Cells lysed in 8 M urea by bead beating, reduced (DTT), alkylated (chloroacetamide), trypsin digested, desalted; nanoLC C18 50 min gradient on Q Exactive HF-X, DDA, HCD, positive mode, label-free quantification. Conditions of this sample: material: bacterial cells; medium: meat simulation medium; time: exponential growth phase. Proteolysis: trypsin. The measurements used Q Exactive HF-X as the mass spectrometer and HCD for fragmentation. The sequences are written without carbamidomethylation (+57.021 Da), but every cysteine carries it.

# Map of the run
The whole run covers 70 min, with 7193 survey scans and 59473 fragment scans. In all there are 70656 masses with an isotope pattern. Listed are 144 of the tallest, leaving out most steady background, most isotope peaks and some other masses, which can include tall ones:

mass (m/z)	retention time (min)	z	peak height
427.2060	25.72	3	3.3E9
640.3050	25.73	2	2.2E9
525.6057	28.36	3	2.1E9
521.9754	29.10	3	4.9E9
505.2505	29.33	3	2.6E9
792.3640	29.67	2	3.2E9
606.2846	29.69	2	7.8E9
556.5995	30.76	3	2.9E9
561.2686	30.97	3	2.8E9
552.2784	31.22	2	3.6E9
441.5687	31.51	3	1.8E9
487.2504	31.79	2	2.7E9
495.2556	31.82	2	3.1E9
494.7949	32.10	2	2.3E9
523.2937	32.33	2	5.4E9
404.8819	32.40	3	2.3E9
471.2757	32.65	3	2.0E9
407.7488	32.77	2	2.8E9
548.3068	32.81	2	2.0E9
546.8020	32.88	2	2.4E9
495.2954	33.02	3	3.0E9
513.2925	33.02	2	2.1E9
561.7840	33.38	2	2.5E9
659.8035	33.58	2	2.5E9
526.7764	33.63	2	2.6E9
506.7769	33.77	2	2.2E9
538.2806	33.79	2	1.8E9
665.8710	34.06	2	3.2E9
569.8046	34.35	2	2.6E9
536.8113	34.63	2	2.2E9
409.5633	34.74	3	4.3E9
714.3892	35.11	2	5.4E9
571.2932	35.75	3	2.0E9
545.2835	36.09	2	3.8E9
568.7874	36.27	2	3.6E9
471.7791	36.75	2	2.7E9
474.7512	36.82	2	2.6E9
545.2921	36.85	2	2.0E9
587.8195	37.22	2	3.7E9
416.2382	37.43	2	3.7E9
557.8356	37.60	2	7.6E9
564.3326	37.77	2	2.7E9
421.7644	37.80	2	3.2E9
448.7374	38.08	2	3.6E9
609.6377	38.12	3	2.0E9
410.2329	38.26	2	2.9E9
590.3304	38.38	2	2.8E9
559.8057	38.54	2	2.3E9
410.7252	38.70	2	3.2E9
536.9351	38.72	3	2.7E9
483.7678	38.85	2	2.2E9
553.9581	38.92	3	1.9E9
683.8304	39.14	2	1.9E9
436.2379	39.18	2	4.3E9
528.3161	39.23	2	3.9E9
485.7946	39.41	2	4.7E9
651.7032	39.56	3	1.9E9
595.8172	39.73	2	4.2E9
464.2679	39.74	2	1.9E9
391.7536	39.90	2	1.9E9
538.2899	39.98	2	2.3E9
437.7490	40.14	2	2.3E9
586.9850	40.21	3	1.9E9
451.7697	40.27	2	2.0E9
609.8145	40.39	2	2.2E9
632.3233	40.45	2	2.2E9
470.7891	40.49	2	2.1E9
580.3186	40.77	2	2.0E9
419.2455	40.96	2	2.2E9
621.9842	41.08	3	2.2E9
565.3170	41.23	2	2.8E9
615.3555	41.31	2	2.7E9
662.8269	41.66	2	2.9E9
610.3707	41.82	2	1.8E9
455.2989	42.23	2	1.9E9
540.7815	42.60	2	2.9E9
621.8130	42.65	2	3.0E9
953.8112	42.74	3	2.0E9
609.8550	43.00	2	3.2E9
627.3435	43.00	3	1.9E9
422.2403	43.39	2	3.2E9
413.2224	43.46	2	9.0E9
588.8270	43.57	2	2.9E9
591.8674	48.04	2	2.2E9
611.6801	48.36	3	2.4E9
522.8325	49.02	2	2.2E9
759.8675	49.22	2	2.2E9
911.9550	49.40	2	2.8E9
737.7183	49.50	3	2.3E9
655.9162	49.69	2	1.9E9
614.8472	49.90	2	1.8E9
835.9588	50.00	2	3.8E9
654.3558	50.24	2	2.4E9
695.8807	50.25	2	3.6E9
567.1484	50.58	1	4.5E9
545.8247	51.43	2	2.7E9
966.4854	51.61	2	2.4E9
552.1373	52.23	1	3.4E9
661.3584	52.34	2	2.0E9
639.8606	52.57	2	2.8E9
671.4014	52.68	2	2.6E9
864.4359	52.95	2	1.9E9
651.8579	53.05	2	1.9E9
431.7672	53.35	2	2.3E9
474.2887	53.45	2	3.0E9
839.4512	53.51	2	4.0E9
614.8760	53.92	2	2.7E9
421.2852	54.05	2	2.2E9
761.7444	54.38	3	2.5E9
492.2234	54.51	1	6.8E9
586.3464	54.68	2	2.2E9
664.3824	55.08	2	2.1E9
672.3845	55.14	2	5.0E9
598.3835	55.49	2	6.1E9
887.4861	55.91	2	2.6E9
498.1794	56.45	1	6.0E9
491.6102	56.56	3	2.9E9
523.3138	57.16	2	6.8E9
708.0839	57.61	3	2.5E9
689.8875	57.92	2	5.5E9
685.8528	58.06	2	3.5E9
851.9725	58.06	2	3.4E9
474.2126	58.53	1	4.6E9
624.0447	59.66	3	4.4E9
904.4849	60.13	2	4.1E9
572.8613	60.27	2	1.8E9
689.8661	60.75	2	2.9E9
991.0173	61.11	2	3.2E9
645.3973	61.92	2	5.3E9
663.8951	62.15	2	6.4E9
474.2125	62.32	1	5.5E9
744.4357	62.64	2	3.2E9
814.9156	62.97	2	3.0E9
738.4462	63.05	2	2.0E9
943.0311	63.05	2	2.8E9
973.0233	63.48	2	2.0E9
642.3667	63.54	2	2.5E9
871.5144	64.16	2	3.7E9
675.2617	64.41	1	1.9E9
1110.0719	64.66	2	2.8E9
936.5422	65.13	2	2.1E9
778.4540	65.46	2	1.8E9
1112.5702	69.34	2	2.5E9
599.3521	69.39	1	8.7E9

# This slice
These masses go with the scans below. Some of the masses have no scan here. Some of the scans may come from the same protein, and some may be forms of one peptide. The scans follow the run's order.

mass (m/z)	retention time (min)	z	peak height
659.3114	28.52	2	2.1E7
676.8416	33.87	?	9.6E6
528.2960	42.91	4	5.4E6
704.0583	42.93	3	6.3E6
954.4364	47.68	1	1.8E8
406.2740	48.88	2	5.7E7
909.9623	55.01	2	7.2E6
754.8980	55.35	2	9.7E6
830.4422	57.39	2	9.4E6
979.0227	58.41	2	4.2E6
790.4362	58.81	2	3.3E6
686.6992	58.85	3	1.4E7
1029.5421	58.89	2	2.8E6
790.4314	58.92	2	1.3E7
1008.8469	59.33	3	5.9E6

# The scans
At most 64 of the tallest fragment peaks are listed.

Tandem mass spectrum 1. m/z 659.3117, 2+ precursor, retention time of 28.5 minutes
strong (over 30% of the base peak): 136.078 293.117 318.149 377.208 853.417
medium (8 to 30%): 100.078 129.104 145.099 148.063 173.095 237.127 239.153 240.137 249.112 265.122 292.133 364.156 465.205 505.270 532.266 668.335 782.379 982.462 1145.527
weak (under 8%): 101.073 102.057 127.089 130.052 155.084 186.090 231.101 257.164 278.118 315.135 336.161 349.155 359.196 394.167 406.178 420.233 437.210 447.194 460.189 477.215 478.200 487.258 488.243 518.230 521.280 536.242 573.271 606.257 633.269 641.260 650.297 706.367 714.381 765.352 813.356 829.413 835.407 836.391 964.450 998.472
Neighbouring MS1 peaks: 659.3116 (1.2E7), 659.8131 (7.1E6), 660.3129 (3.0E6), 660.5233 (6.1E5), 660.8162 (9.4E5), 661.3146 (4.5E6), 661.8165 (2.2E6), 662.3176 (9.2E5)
Top hit: ATYEANYQKTE
Match confidence: 99%
From: DNA translocase stage III sporulation protein (CKN69_08355, A0A7Z8CYU1)
Peak labels: 148.063 -> y1, 249.112 -> y2, 377.208 -> y3, 505.270 -> y4, 668.335 -> y5, 782.379 -> y6, 853.417 -> y7, 982.462 -> y8, 1145.527 -> y9, 573.271 -> y9(2+), 173.095 -> b2, 336.161 -> b3, 465.205 -> b4, 536.242 -> b5, 813.356 -> b7, 130.052 -> y1-18, 231.101 -> y2-18, 359.196 -> y3-18, 487.258 -> y4-18, 488.243 -> y4-17, 765.352 -> y6-17, 835.407 -> y7-18, 836.391 -> y7-17, 964.450 -> y8-18, 155.084 -> b2-18, 318.149 -> b3-18, 447.194 -> b4-18, 518.230 -> b5-18, 145.099 -> a2, 437.210 -> a4, 186.090 -> AN internal, 237.127 -> TY-28 internal, 257.164 -> QK internal, 265.122 -> TY internal, 278.118 -> NY internal, 292.133 -> YQ internal, 293.117 -> YE internal, 315.135 -> EAN internal, 349.155 -> ANY internal, 364.156 -> YEA internal, 394.167 -> TYE internal, 406.178 -> NYQ internal, 420.233 -> YQK internal, 477.215 -> ANYQ internal, 478.200 -> YEAN internal, 521.280 -> YQKT internal, 101.073 -> imm Q, 102.057 -> imm E, 136.078 -> imm Y

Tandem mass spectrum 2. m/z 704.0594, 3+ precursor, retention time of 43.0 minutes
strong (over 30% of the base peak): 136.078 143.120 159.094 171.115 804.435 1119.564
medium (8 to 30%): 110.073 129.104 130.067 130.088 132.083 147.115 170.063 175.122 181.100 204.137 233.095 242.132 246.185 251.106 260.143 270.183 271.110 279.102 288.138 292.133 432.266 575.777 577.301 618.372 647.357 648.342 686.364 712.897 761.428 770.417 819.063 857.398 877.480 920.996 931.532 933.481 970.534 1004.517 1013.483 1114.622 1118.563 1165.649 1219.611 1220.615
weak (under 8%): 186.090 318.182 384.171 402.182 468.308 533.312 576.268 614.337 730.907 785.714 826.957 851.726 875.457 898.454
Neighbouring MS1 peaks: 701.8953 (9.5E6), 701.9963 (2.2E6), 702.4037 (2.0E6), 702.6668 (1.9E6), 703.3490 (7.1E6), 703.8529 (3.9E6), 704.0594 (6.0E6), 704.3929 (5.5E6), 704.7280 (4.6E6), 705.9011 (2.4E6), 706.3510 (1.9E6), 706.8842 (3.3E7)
Top hit: AVVSTIDKMPHGLIAGATGSGK
Match confidence: 99%
From: DNA translocase stage III sporulation protein (CKN69_08355, A0A7Z8CYU1)
Peak labels: 147.115 -> y1, 204.137 -> y2, 577.301 -> y7, 648.342 -> y8, 761.428 -> y9, 931.532 -> y11, 1165.649 -> y13, 712.897 -> y15(2+), 770.417 -> y16(2+), 826.957 -> y17(2+), 877.480 -> y18(2+), 920.996 -> y19(2+), 614.337 -> y19(3+), 970.534 -> y20(2+), 647.357 -> y20(3+), 171.115 -> b2, 270.183 -> b3, 129.104 -> y1-18, 130.088 -> y1-17, 143.120 -> a2, 110.073 -> imm H
Likely interfering peptide: WTNAEGESVWVK [z=2] - 246.185 -> y2, 288.138 -> b2, 402.182 -> b3, 432.266 -> y3, 618.372 -> y5, 804.435 -> y7, 933.481 -> y8, 1004.517 -> y9, 1118.563 -> y10, 1219.611 -> y11

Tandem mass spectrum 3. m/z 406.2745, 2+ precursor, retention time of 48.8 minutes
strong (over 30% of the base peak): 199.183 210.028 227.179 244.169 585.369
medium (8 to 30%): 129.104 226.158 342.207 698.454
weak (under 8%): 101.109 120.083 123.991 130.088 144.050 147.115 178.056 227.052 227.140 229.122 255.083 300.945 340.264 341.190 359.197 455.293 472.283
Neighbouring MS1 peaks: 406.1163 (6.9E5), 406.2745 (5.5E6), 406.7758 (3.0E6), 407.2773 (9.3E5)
Top hit: LILIDPK
Match confidence: 50%
Other candidates: LLLIDPK 50%
Leucine and isoleucine cannot be told apart here.
From: DNA translocase stage III sporulation protein (CKN69_08355, A0A7Z8CYU1)
Peak labels (best match): 147.115 -> y1, 244.169 -> y2, 359.197 -> y3, 472.283 -> y4, 585.369 -> y5, 698.454 -> y6, 227.179 -> b2, 340.264 -> b3, 129.104 -> y1-18, 130.088 -> y1-17, 226.158 -> y2-18, 227.140 -> y2-17, 341.190 -> y3-18, 199.183 -> a2, 229.122 -> ID internal, 342.207 -> LID internal, 455.293 -> ILID internal, 101.109 -> imm K

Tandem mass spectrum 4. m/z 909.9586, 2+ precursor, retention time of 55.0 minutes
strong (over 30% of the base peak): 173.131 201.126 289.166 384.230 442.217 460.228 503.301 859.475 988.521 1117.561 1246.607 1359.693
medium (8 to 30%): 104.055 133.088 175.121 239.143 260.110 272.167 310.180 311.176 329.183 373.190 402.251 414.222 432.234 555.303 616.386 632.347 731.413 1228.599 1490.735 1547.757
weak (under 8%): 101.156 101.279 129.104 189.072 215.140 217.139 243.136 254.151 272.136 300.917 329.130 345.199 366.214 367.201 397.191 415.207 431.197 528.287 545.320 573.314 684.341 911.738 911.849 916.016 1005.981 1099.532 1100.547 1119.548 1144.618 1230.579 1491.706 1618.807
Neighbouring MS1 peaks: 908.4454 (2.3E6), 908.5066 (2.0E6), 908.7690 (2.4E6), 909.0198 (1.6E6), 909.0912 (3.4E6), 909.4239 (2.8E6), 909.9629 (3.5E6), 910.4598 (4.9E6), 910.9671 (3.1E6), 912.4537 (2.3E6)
Top hit: SLAGMIEEEQDITINR
Match confidence: 99%
From: DNA translocase stage III sporulation protein (CKN69_08355, A0A7Z8CYU1)
Peak labels: 175.121 -> y1, 289.166 -> y2, 402.251 -> y3, 503.301 -> y4, 616.386 -> y5, 731.413 -> y6, 859.475 -> y7, 988.521 -> y8, 1117.561 -> y9, 1246.607 -> y10, 1359.693 -> y11, 1490.735 -> y12, 1547.757 -> y13, 1618.807 -> y14, 201.126 -> b2, 272.167 -> b3, 329.183 -> b4, 460.228 -> b5, 573.314 -> b6, 272.136 -> y2-17, 1228.599 -> y10-18, 254.151 -> b3-18, 311.176 -> b4-18, 442.217 -> b5-18, 555.303 -> b6-18, 684.341 -> b7-18, 173.131 -> a2, 432.234 -> a5, 545.320 -> a6, 189.072 -> GM internal, 215.140 -> IT internal, 243.136 -> IE internal, 260.110 -> AGM internal, 104.055 -> imm M

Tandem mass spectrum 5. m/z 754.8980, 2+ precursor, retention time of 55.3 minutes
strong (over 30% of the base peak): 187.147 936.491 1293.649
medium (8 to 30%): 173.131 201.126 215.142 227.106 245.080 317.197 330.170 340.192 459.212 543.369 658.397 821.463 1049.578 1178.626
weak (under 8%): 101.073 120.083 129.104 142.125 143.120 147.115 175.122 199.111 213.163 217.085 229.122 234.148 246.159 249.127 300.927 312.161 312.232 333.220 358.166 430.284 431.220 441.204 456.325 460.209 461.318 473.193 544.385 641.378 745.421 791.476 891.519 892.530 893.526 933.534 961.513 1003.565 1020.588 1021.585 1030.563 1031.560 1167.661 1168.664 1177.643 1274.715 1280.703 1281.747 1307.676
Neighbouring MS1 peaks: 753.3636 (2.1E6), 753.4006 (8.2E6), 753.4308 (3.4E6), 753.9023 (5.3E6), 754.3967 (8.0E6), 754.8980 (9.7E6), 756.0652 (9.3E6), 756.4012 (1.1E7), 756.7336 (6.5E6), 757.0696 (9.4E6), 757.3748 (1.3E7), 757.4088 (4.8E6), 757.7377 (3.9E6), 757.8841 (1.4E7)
Top hit: TIDEIDYDLLAAR picked at isotope +1
Match confidence: 99%
From: DNA translocase stage III sporulation protein (CKN69_08355, A0A7Z8CYU1)
Peak labels: 175.122 -> y1, 246.159 -> y2, 317.197 -> y3, 430.284 -> y4, 543.369 -> y5, 658.397 -> y6, 821.463 -> y7, 936.491 -> y8, 1049.578 -> y9, 1178.626 -> y10, 1293.649 -> y11, 215.142 -> b2, 330.170 -> b3, 459.212 -> b4, 1031.560 -> y9-18, 312.161 -> b3-18, 441.204 -> b4-18, 187.147 -> a2, 431.220 -> a4, 201.126 -> ID-28 internal, 217.085 -> DE-28 internal, 229.122 -> ID internal, 245.080 -> DE internal, 358.166 -> IDE internal, 473.193 -> DEID internal

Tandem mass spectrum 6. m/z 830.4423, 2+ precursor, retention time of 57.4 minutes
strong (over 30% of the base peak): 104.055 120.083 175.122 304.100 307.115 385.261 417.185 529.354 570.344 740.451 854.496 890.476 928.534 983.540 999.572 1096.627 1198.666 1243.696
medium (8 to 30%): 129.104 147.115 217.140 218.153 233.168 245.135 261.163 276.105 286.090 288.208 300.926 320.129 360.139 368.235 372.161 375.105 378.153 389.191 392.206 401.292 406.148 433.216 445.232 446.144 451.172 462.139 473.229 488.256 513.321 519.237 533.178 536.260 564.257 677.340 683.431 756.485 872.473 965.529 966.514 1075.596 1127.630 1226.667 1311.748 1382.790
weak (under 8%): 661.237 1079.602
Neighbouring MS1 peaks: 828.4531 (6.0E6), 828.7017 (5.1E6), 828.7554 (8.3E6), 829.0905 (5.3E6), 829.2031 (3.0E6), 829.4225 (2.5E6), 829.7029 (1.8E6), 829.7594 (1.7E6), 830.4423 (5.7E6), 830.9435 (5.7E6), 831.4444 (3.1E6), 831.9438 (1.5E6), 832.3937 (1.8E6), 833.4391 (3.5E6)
Top hit: GDMLFLENGIGQPIR
Match confidence: 99%
From: DNA translocase stage III sporulation protein (CKN69_08355, A0A7Z8CYU1)
Peak labels: 175.122 -> y1, 288.208 -> y2, 385.261 -> y3, 513.321 -> y4, 570.344 -> y5, 683.431 -> y6, 740.451 -> y7, 854.496 -> y8, 983.540 -> y9, 1096.627 -> y10, 1243.696 -> y11, 304.100 -> b3, 417.185 -> b4, 564.257 -> b5, 677.340 -> b6, 368.235 -> y3-17, 965.529 -> y9-18, 966.514 -> y9-17, 1079.602 -> y10-17, 1226.667 -> y11-17, 286.090 -> b3-18, 276.105 -> a3, 389.191 -> a4, 536.260 -> a5, 217.140 -> ML-28 internal, 233.168 -> LF-28 internal, 245.135 -> ML internal, 261.163 -> LF internal, 392.206 -> MLF internal, 104.055 -> imm M, 120.083 -> imm F

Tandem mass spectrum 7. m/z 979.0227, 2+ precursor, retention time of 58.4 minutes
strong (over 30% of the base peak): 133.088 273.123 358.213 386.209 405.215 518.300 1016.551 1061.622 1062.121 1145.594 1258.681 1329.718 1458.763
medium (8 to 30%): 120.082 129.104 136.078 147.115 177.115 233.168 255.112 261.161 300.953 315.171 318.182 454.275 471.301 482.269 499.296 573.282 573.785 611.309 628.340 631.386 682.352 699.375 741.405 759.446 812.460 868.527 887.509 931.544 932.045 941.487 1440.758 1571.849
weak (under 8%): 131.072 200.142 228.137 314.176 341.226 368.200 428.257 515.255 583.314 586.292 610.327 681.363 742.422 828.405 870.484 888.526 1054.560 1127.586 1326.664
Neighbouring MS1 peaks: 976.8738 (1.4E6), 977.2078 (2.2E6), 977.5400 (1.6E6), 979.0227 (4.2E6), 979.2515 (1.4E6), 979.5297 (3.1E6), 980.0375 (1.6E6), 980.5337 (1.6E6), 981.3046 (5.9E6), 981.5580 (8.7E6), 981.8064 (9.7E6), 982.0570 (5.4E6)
Top hit: ASNLIEALEEQQLISGNK
Match confidence: 90%
From: DNA translocase stage III sporulation protein (CKN69_08355, A0A7Z8CYU1)
Peak labels: 147.115 -> y1, 261.161 -> y2, 318.182 -> y3, 405.215 -> y4, 518.300 -> y5, 631.386 -> y6, 759.446 -> y7, 887.509 -> y8, 1016.551 -> y9, 1145.594 -> y10, 1258.681 -> y11, 1329.718 -> y12, 1458.763 -> y13, 1571.849 -> y14, 273.123 -> b3, 386.209 -> b4, 499.296 -> b5, 628.340 -> b6, 699.375 -> b7, 812.460 -> b8, 1326.664 -> b12, 129.104 -> y1-18, 742.422 -> y7-17, 870.484 -> y8-17, 1127.586 -> y10-18, 1440.758 -> y13-18, 255.112 -> b3-18, 368.200 -> b4-18, 482.269 -> b5-17, 610.327 -> b6-18, 611.309 -> b6-17, 681.363 -> b7-18, 682.352 -> b7-17, 358.213 -> a4, 471.301 -> a5, 200.142 -> NL-28 internal, 228.137 -> NL internal, 314.176 -> IEA internal, 315.171 -> SNL internal, 341.226 -> NLI internal, 428.257 -> SNLI internal

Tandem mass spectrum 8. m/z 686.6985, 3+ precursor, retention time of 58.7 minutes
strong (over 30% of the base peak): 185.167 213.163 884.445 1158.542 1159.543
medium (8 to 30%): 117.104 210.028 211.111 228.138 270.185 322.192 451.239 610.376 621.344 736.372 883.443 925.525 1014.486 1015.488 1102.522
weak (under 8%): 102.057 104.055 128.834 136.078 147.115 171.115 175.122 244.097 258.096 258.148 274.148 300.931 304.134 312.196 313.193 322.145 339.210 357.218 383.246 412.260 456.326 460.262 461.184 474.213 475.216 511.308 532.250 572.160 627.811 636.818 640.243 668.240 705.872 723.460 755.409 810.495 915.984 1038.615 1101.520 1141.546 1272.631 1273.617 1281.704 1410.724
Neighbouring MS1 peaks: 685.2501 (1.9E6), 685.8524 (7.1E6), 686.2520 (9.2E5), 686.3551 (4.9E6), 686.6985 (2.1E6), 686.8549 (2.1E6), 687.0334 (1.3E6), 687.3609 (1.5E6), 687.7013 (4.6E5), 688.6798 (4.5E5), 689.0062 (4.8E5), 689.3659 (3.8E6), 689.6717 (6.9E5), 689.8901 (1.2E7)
Top hit: VQGTYVENEIDSIVQHVK
Match confidence: 90%
From: DNA translocase stage III sporulation protein (CKN69_08355, A0A7Z8CYU1)
Peak labels: 147.115 -> y1, 383.246 -> y3, 511.308 -> y4, 610.376 -> y5, 723.460 -> y6, 810.495 -> y7, 925.525 -> y8, 1038.615 -> y9, 1281.704 -> y11, 705.872 -> y12(2+), 755.409 -> y13(2+), 915.984 -> y16(2+), 228.138 -> b2, 211.111 -> b2-17, 532.250 -> b5-17, 102.057 -> imm E, 136.078 -> imm Y
Likely interfering peptide: VLGSMFDGIEFR [z=2] - 175.122 -> y1, 213.163 -> b2, 270.185 -> b3, 322.192 -> y2, 357.218 -> b4, 451.239 -> y3, 621.344 -> y5, 736.372 -> y6, 883.443 -> y7, 1014.486 -> y8, 1101.520 -> y9, 1158.542 -> y10

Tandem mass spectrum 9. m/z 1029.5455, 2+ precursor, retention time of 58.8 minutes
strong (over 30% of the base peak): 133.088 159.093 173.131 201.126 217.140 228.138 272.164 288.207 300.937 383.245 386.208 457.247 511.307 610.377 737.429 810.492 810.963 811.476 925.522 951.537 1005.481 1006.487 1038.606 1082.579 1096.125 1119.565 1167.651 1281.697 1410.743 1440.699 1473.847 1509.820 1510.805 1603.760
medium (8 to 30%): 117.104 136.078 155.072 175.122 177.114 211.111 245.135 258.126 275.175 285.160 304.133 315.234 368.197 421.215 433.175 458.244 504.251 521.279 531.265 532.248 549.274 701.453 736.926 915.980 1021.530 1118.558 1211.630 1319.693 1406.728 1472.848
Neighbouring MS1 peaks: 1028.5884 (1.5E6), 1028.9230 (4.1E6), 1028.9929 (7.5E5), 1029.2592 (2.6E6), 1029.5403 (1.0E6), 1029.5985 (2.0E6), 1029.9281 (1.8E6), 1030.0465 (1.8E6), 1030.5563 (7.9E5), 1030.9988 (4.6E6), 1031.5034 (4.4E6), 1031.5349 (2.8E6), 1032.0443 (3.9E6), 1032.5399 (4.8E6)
Same neutral mass as scan 8, at another charge and at about the same time. Recurring here: scan 8's y3, y4, y5, y7, y8, y9, y11 and y16(2+).
Top hit: VQGTYVENEIDSIVQHVK
Match confidence: 99%
From: DNA translocase stage III sporulation protein (CKN69_08355, A0A7Z8CYU1)
Peak labels: 383.245 -> y3, 511.307 -> y4, 610.377 -> y5, 810.492 -> y7, 925.522 -> y8, 1038.606 -> y9, 1167.651 -> y10, 1281.697 -> y11, 1410.743 -> y12, 1509.820 -> y13, 915.980 -> y16(2+), 228.138 -> b2, 285.160 -> b3, 386.208 -> b4, 549.274 -> b5, 211.111 -> b2-17, 368.197 -> b4-18, 531.265 -> b5-18, 532.248 -> b5-17, 521.279 -> a5, 421.215 -> GTYV internal, 136.078 -> imm Y

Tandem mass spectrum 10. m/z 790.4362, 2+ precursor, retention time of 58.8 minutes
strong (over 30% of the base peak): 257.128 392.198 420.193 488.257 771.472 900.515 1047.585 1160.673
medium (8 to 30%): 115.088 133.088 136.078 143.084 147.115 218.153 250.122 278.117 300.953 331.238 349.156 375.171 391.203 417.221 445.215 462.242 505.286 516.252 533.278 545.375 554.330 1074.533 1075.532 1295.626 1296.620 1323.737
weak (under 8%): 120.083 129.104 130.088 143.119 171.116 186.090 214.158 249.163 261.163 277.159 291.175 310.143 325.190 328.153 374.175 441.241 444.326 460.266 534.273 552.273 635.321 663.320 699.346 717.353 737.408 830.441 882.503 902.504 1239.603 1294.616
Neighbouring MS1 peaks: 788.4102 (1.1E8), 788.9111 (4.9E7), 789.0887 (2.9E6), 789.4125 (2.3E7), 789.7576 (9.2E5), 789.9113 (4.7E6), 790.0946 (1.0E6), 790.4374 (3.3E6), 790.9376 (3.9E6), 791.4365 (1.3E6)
Top hit: AANYLFEPETLLAK
Match confidence: 99%
From: DNA translocase stage III sporulation protein (CKN69_08355, A0A7Z8CYU1)
Peak labels: 147.115 -> y1, 218.153 -> y2, 331.238 -> y3, 444.326 -> y4, 545.375 -> y5, 771.472 -> y7, 900.515 -> y8, 1047.585 -> y9, 1160.673 -> y10, 1323.737 -> y11, 143.084 -> b2, 257.128 -> b3, 420.193 -> b4, 533.278 -> b5, 129.104 -> y1-18, 130.088 -> y1-17, 882.503 -> y8-18, 516.252 -> b5-17, 663.320 -> b6-17, 115.088 -> a2, 392.198 -> a4, 505.286 -> a5, 186.090 -> AN internal, 249.163 -> YL-28 internal, 250.122 -> NY-28 internal, 261.163 -> LF internal, 277.159 -> YL internal, 278.117 -> NY internal, 310.143 -> PET-18 internal, 328.153 -> PET internal, 349.156 -> ANY internal, 374.175 -> FEP internal, 391.203 -> NYL internal, 441.241 -> PETL internal, 462.242 -> ANYL internal, 554.330 -> PETLL internal, 120.083 -> imm F, 136.078 -> imm Y

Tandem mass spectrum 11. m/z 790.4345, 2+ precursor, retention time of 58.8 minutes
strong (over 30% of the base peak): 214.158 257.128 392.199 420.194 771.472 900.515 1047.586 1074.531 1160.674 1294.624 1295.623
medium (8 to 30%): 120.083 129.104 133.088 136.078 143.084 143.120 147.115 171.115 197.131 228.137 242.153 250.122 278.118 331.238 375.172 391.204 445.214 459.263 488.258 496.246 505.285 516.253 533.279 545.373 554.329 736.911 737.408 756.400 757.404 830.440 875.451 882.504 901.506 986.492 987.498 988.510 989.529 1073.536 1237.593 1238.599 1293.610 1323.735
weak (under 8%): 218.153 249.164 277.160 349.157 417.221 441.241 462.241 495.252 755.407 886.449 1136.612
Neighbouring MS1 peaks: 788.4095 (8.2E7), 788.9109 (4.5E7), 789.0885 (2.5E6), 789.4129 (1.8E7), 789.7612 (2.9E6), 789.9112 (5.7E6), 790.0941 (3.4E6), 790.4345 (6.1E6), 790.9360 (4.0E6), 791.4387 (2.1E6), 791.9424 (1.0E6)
The same precursor as scan 10 and at about the same time. The peaks in common include scan 10's y2, y3, y5, y7, y8, y9, y10 and y11.
Top hit: AANYLFEPETLLAK
Match confidence: 99%
From: DNA translocase stage III sporulation protein (CKN69_08355, A0A7Z8CYU1)
Peak labels: 147.115 -> y1, 218.153 -> y2, 331.238 -> y3, 545.373 -> y5, 771.472 -> y7, 900.515 -> y8, 1047.586 -> y9, 1160.674 -> y10, 1323.735 -> y11, 143.084 -> b2, 257.128 -> b3, 420.194 -> b4, 533.279 -> b5, 129.104 -> y1-18, 882.504 -> y8-18, 516.253 -> b5-17, 392.199 -> a4, 505.285 -> a5, 249.164 -> YL-28 internal, 250.122 -> NY-28 internal, 277.160 -> YL internal, 278.118 -> NY internal, 349.157 -> ANY internal, 391.204 -> NYL internal, 441.241 -> PETL internal, 462.241 -> ANYL internal, 554.329 -> PETLL internal, 120.083 -> imm F, 136.078 -> imm Y

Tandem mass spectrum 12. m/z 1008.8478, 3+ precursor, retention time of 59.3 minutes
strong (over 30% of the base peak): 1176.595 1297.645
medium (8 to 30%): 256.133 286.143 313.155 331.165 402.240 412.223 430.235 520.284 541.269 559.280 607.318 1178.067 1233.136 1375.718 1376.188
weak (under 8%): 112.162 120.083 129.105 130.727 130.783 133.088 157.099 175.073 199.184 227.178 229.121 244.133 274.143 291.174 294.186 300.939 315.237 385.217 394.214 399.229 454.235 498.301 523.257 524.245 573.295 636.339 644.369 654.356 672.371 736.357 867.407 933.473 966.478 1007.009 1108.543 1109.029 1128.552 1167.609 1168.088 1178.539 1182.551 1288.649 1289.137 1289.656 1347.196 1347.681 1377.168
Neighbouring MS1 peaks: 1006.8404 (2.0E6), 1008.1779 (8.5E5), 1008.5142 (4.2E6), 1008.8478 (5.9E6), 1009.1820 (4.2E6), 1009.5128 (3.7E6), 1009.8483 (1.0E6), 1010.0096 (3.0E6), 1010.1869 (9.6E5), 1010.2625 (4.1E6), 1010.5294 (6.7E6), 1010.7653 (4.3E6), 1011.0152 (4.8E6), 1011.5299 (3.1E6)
Top hit: SSVGVEIPNQFSRPVMLSEVMESPEFK picked at isotope +1
Match confidence: 99%
From: DNA translocase stage III sporulation protein (CKN69_08355, A0A7Z8CYU1)
Peak labels: 294.186 -> y2, 520.284 -> y4, 607.318 -> y5, 736.357 -> y6, 867.407 -> y7, 966.478 -> y8, 1182.551 -> y10, 933.473 -> y16(2+), 1007.009 -> y17(2+), 1176.595 -> y20(2+), 1233.136 -> y21(2+), 1297.645 -> y22(2+), 1347.196 -> y23(2+), 175.073 -> b2, 274.143 -> b3, 331.165 -> b4, 430.235 -> b5, 559.280 -> b6, 672.371 -> b7, 129.105 -> y1-18, 1168.088 -> y20-17(2+), 1288.649 -> y22-18(2+), 1289.137 -> y22-17(2+), 256.133 -> b3-18, 313.155 -> b4-18, 412.223 -> b5-18, 541.269 -> b6-18, 654.356 -> b7-18, 402.240 -> a5, 644.369 -> a7, 157.099 -> VG internal, 229.121 -> VE internal, 244.133 -> SVG internal, 286.143 -> GVE internal, 399.229 -> GVEI internal, 454.235 -> EIPN internal, 120.083 -> imm F

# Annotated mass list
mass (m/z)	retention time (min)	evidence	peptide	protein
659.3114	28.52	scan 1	ATYEANYQKTE	DNA translocase stage III sporulation protein (A0A7Z8CYU1)
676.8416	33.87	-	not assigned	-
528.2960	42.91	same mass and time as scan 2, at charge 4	AVVSTIDKMPHGLIAGATGSGK	DNA translocase stage III sporulation protein (A0A7Z8CYU1)
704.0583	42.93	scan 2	AVVSTIDKMPHGLIAGATGSGK	DNA translocase stage III sporulation protein (A0A7Z8CYU1)
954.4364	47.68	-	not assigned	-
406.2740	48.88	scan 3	LILIDPK (I or L uncertain)	DNA translocase stage III sporulation protein (A0A7Z8CYU1)
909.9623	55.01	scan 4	SLAGMIEEEQDITINR	DNA translocase stage III sporulation protein (A0A7Z8CYU1)
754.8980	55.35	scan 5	TIDEIDYDLLAAR picked at isotope +1	DNA translocase stage III sporulation protein (A0A7Z8CYU1)
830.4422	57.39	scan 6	GDMLFLENGIGQPIR	DNA translocase stage III sporulation protein (A0A7Z8CYU1)
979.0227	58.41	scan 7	ASNLIEALEEQQLISGNK	DNA translocase stage III sporulation protein (A0A7Z8CYU1)
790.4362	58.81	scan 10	AANYLFEPETLLAK	DNA translocase stage III sporulation protein (A0A7Z8CYU1)
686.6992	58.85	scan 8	VQGTYVENEIDSIVQHVK	DNA translocase stage III sporulation protein (A0A7Z8CYU1)
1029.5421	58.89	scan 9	VQGTYVENEIDSIVQHVK	DNA translocase stage III sporulation protein (A0A7Z8CYU1)
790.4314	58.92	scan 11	AANYLFEPETLLAK	DNA translocase stage III sporulation protein (A0A7Z8CYU1)
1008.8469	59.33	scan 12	SSVGVEIPNQFSRPVMLSEVMESPEFK picked at isotope +1	DNA translocase stage III sporulation protein (A0A7Z8CYU1)

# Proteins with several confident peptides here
- Scans 1, 2, 3, 4, 5, 6, 7, 8, 9, 10, 11 and 12: 10 peptides of DNA translocase stage III sporulation protein (CKN69_08355, A0A7Z8CYU1). These scans cover residues 148-160, 240-255, 526-552, 570-591, 613-619, 775-807, 811-824, 864-881 and 893-903 of its 903 residues.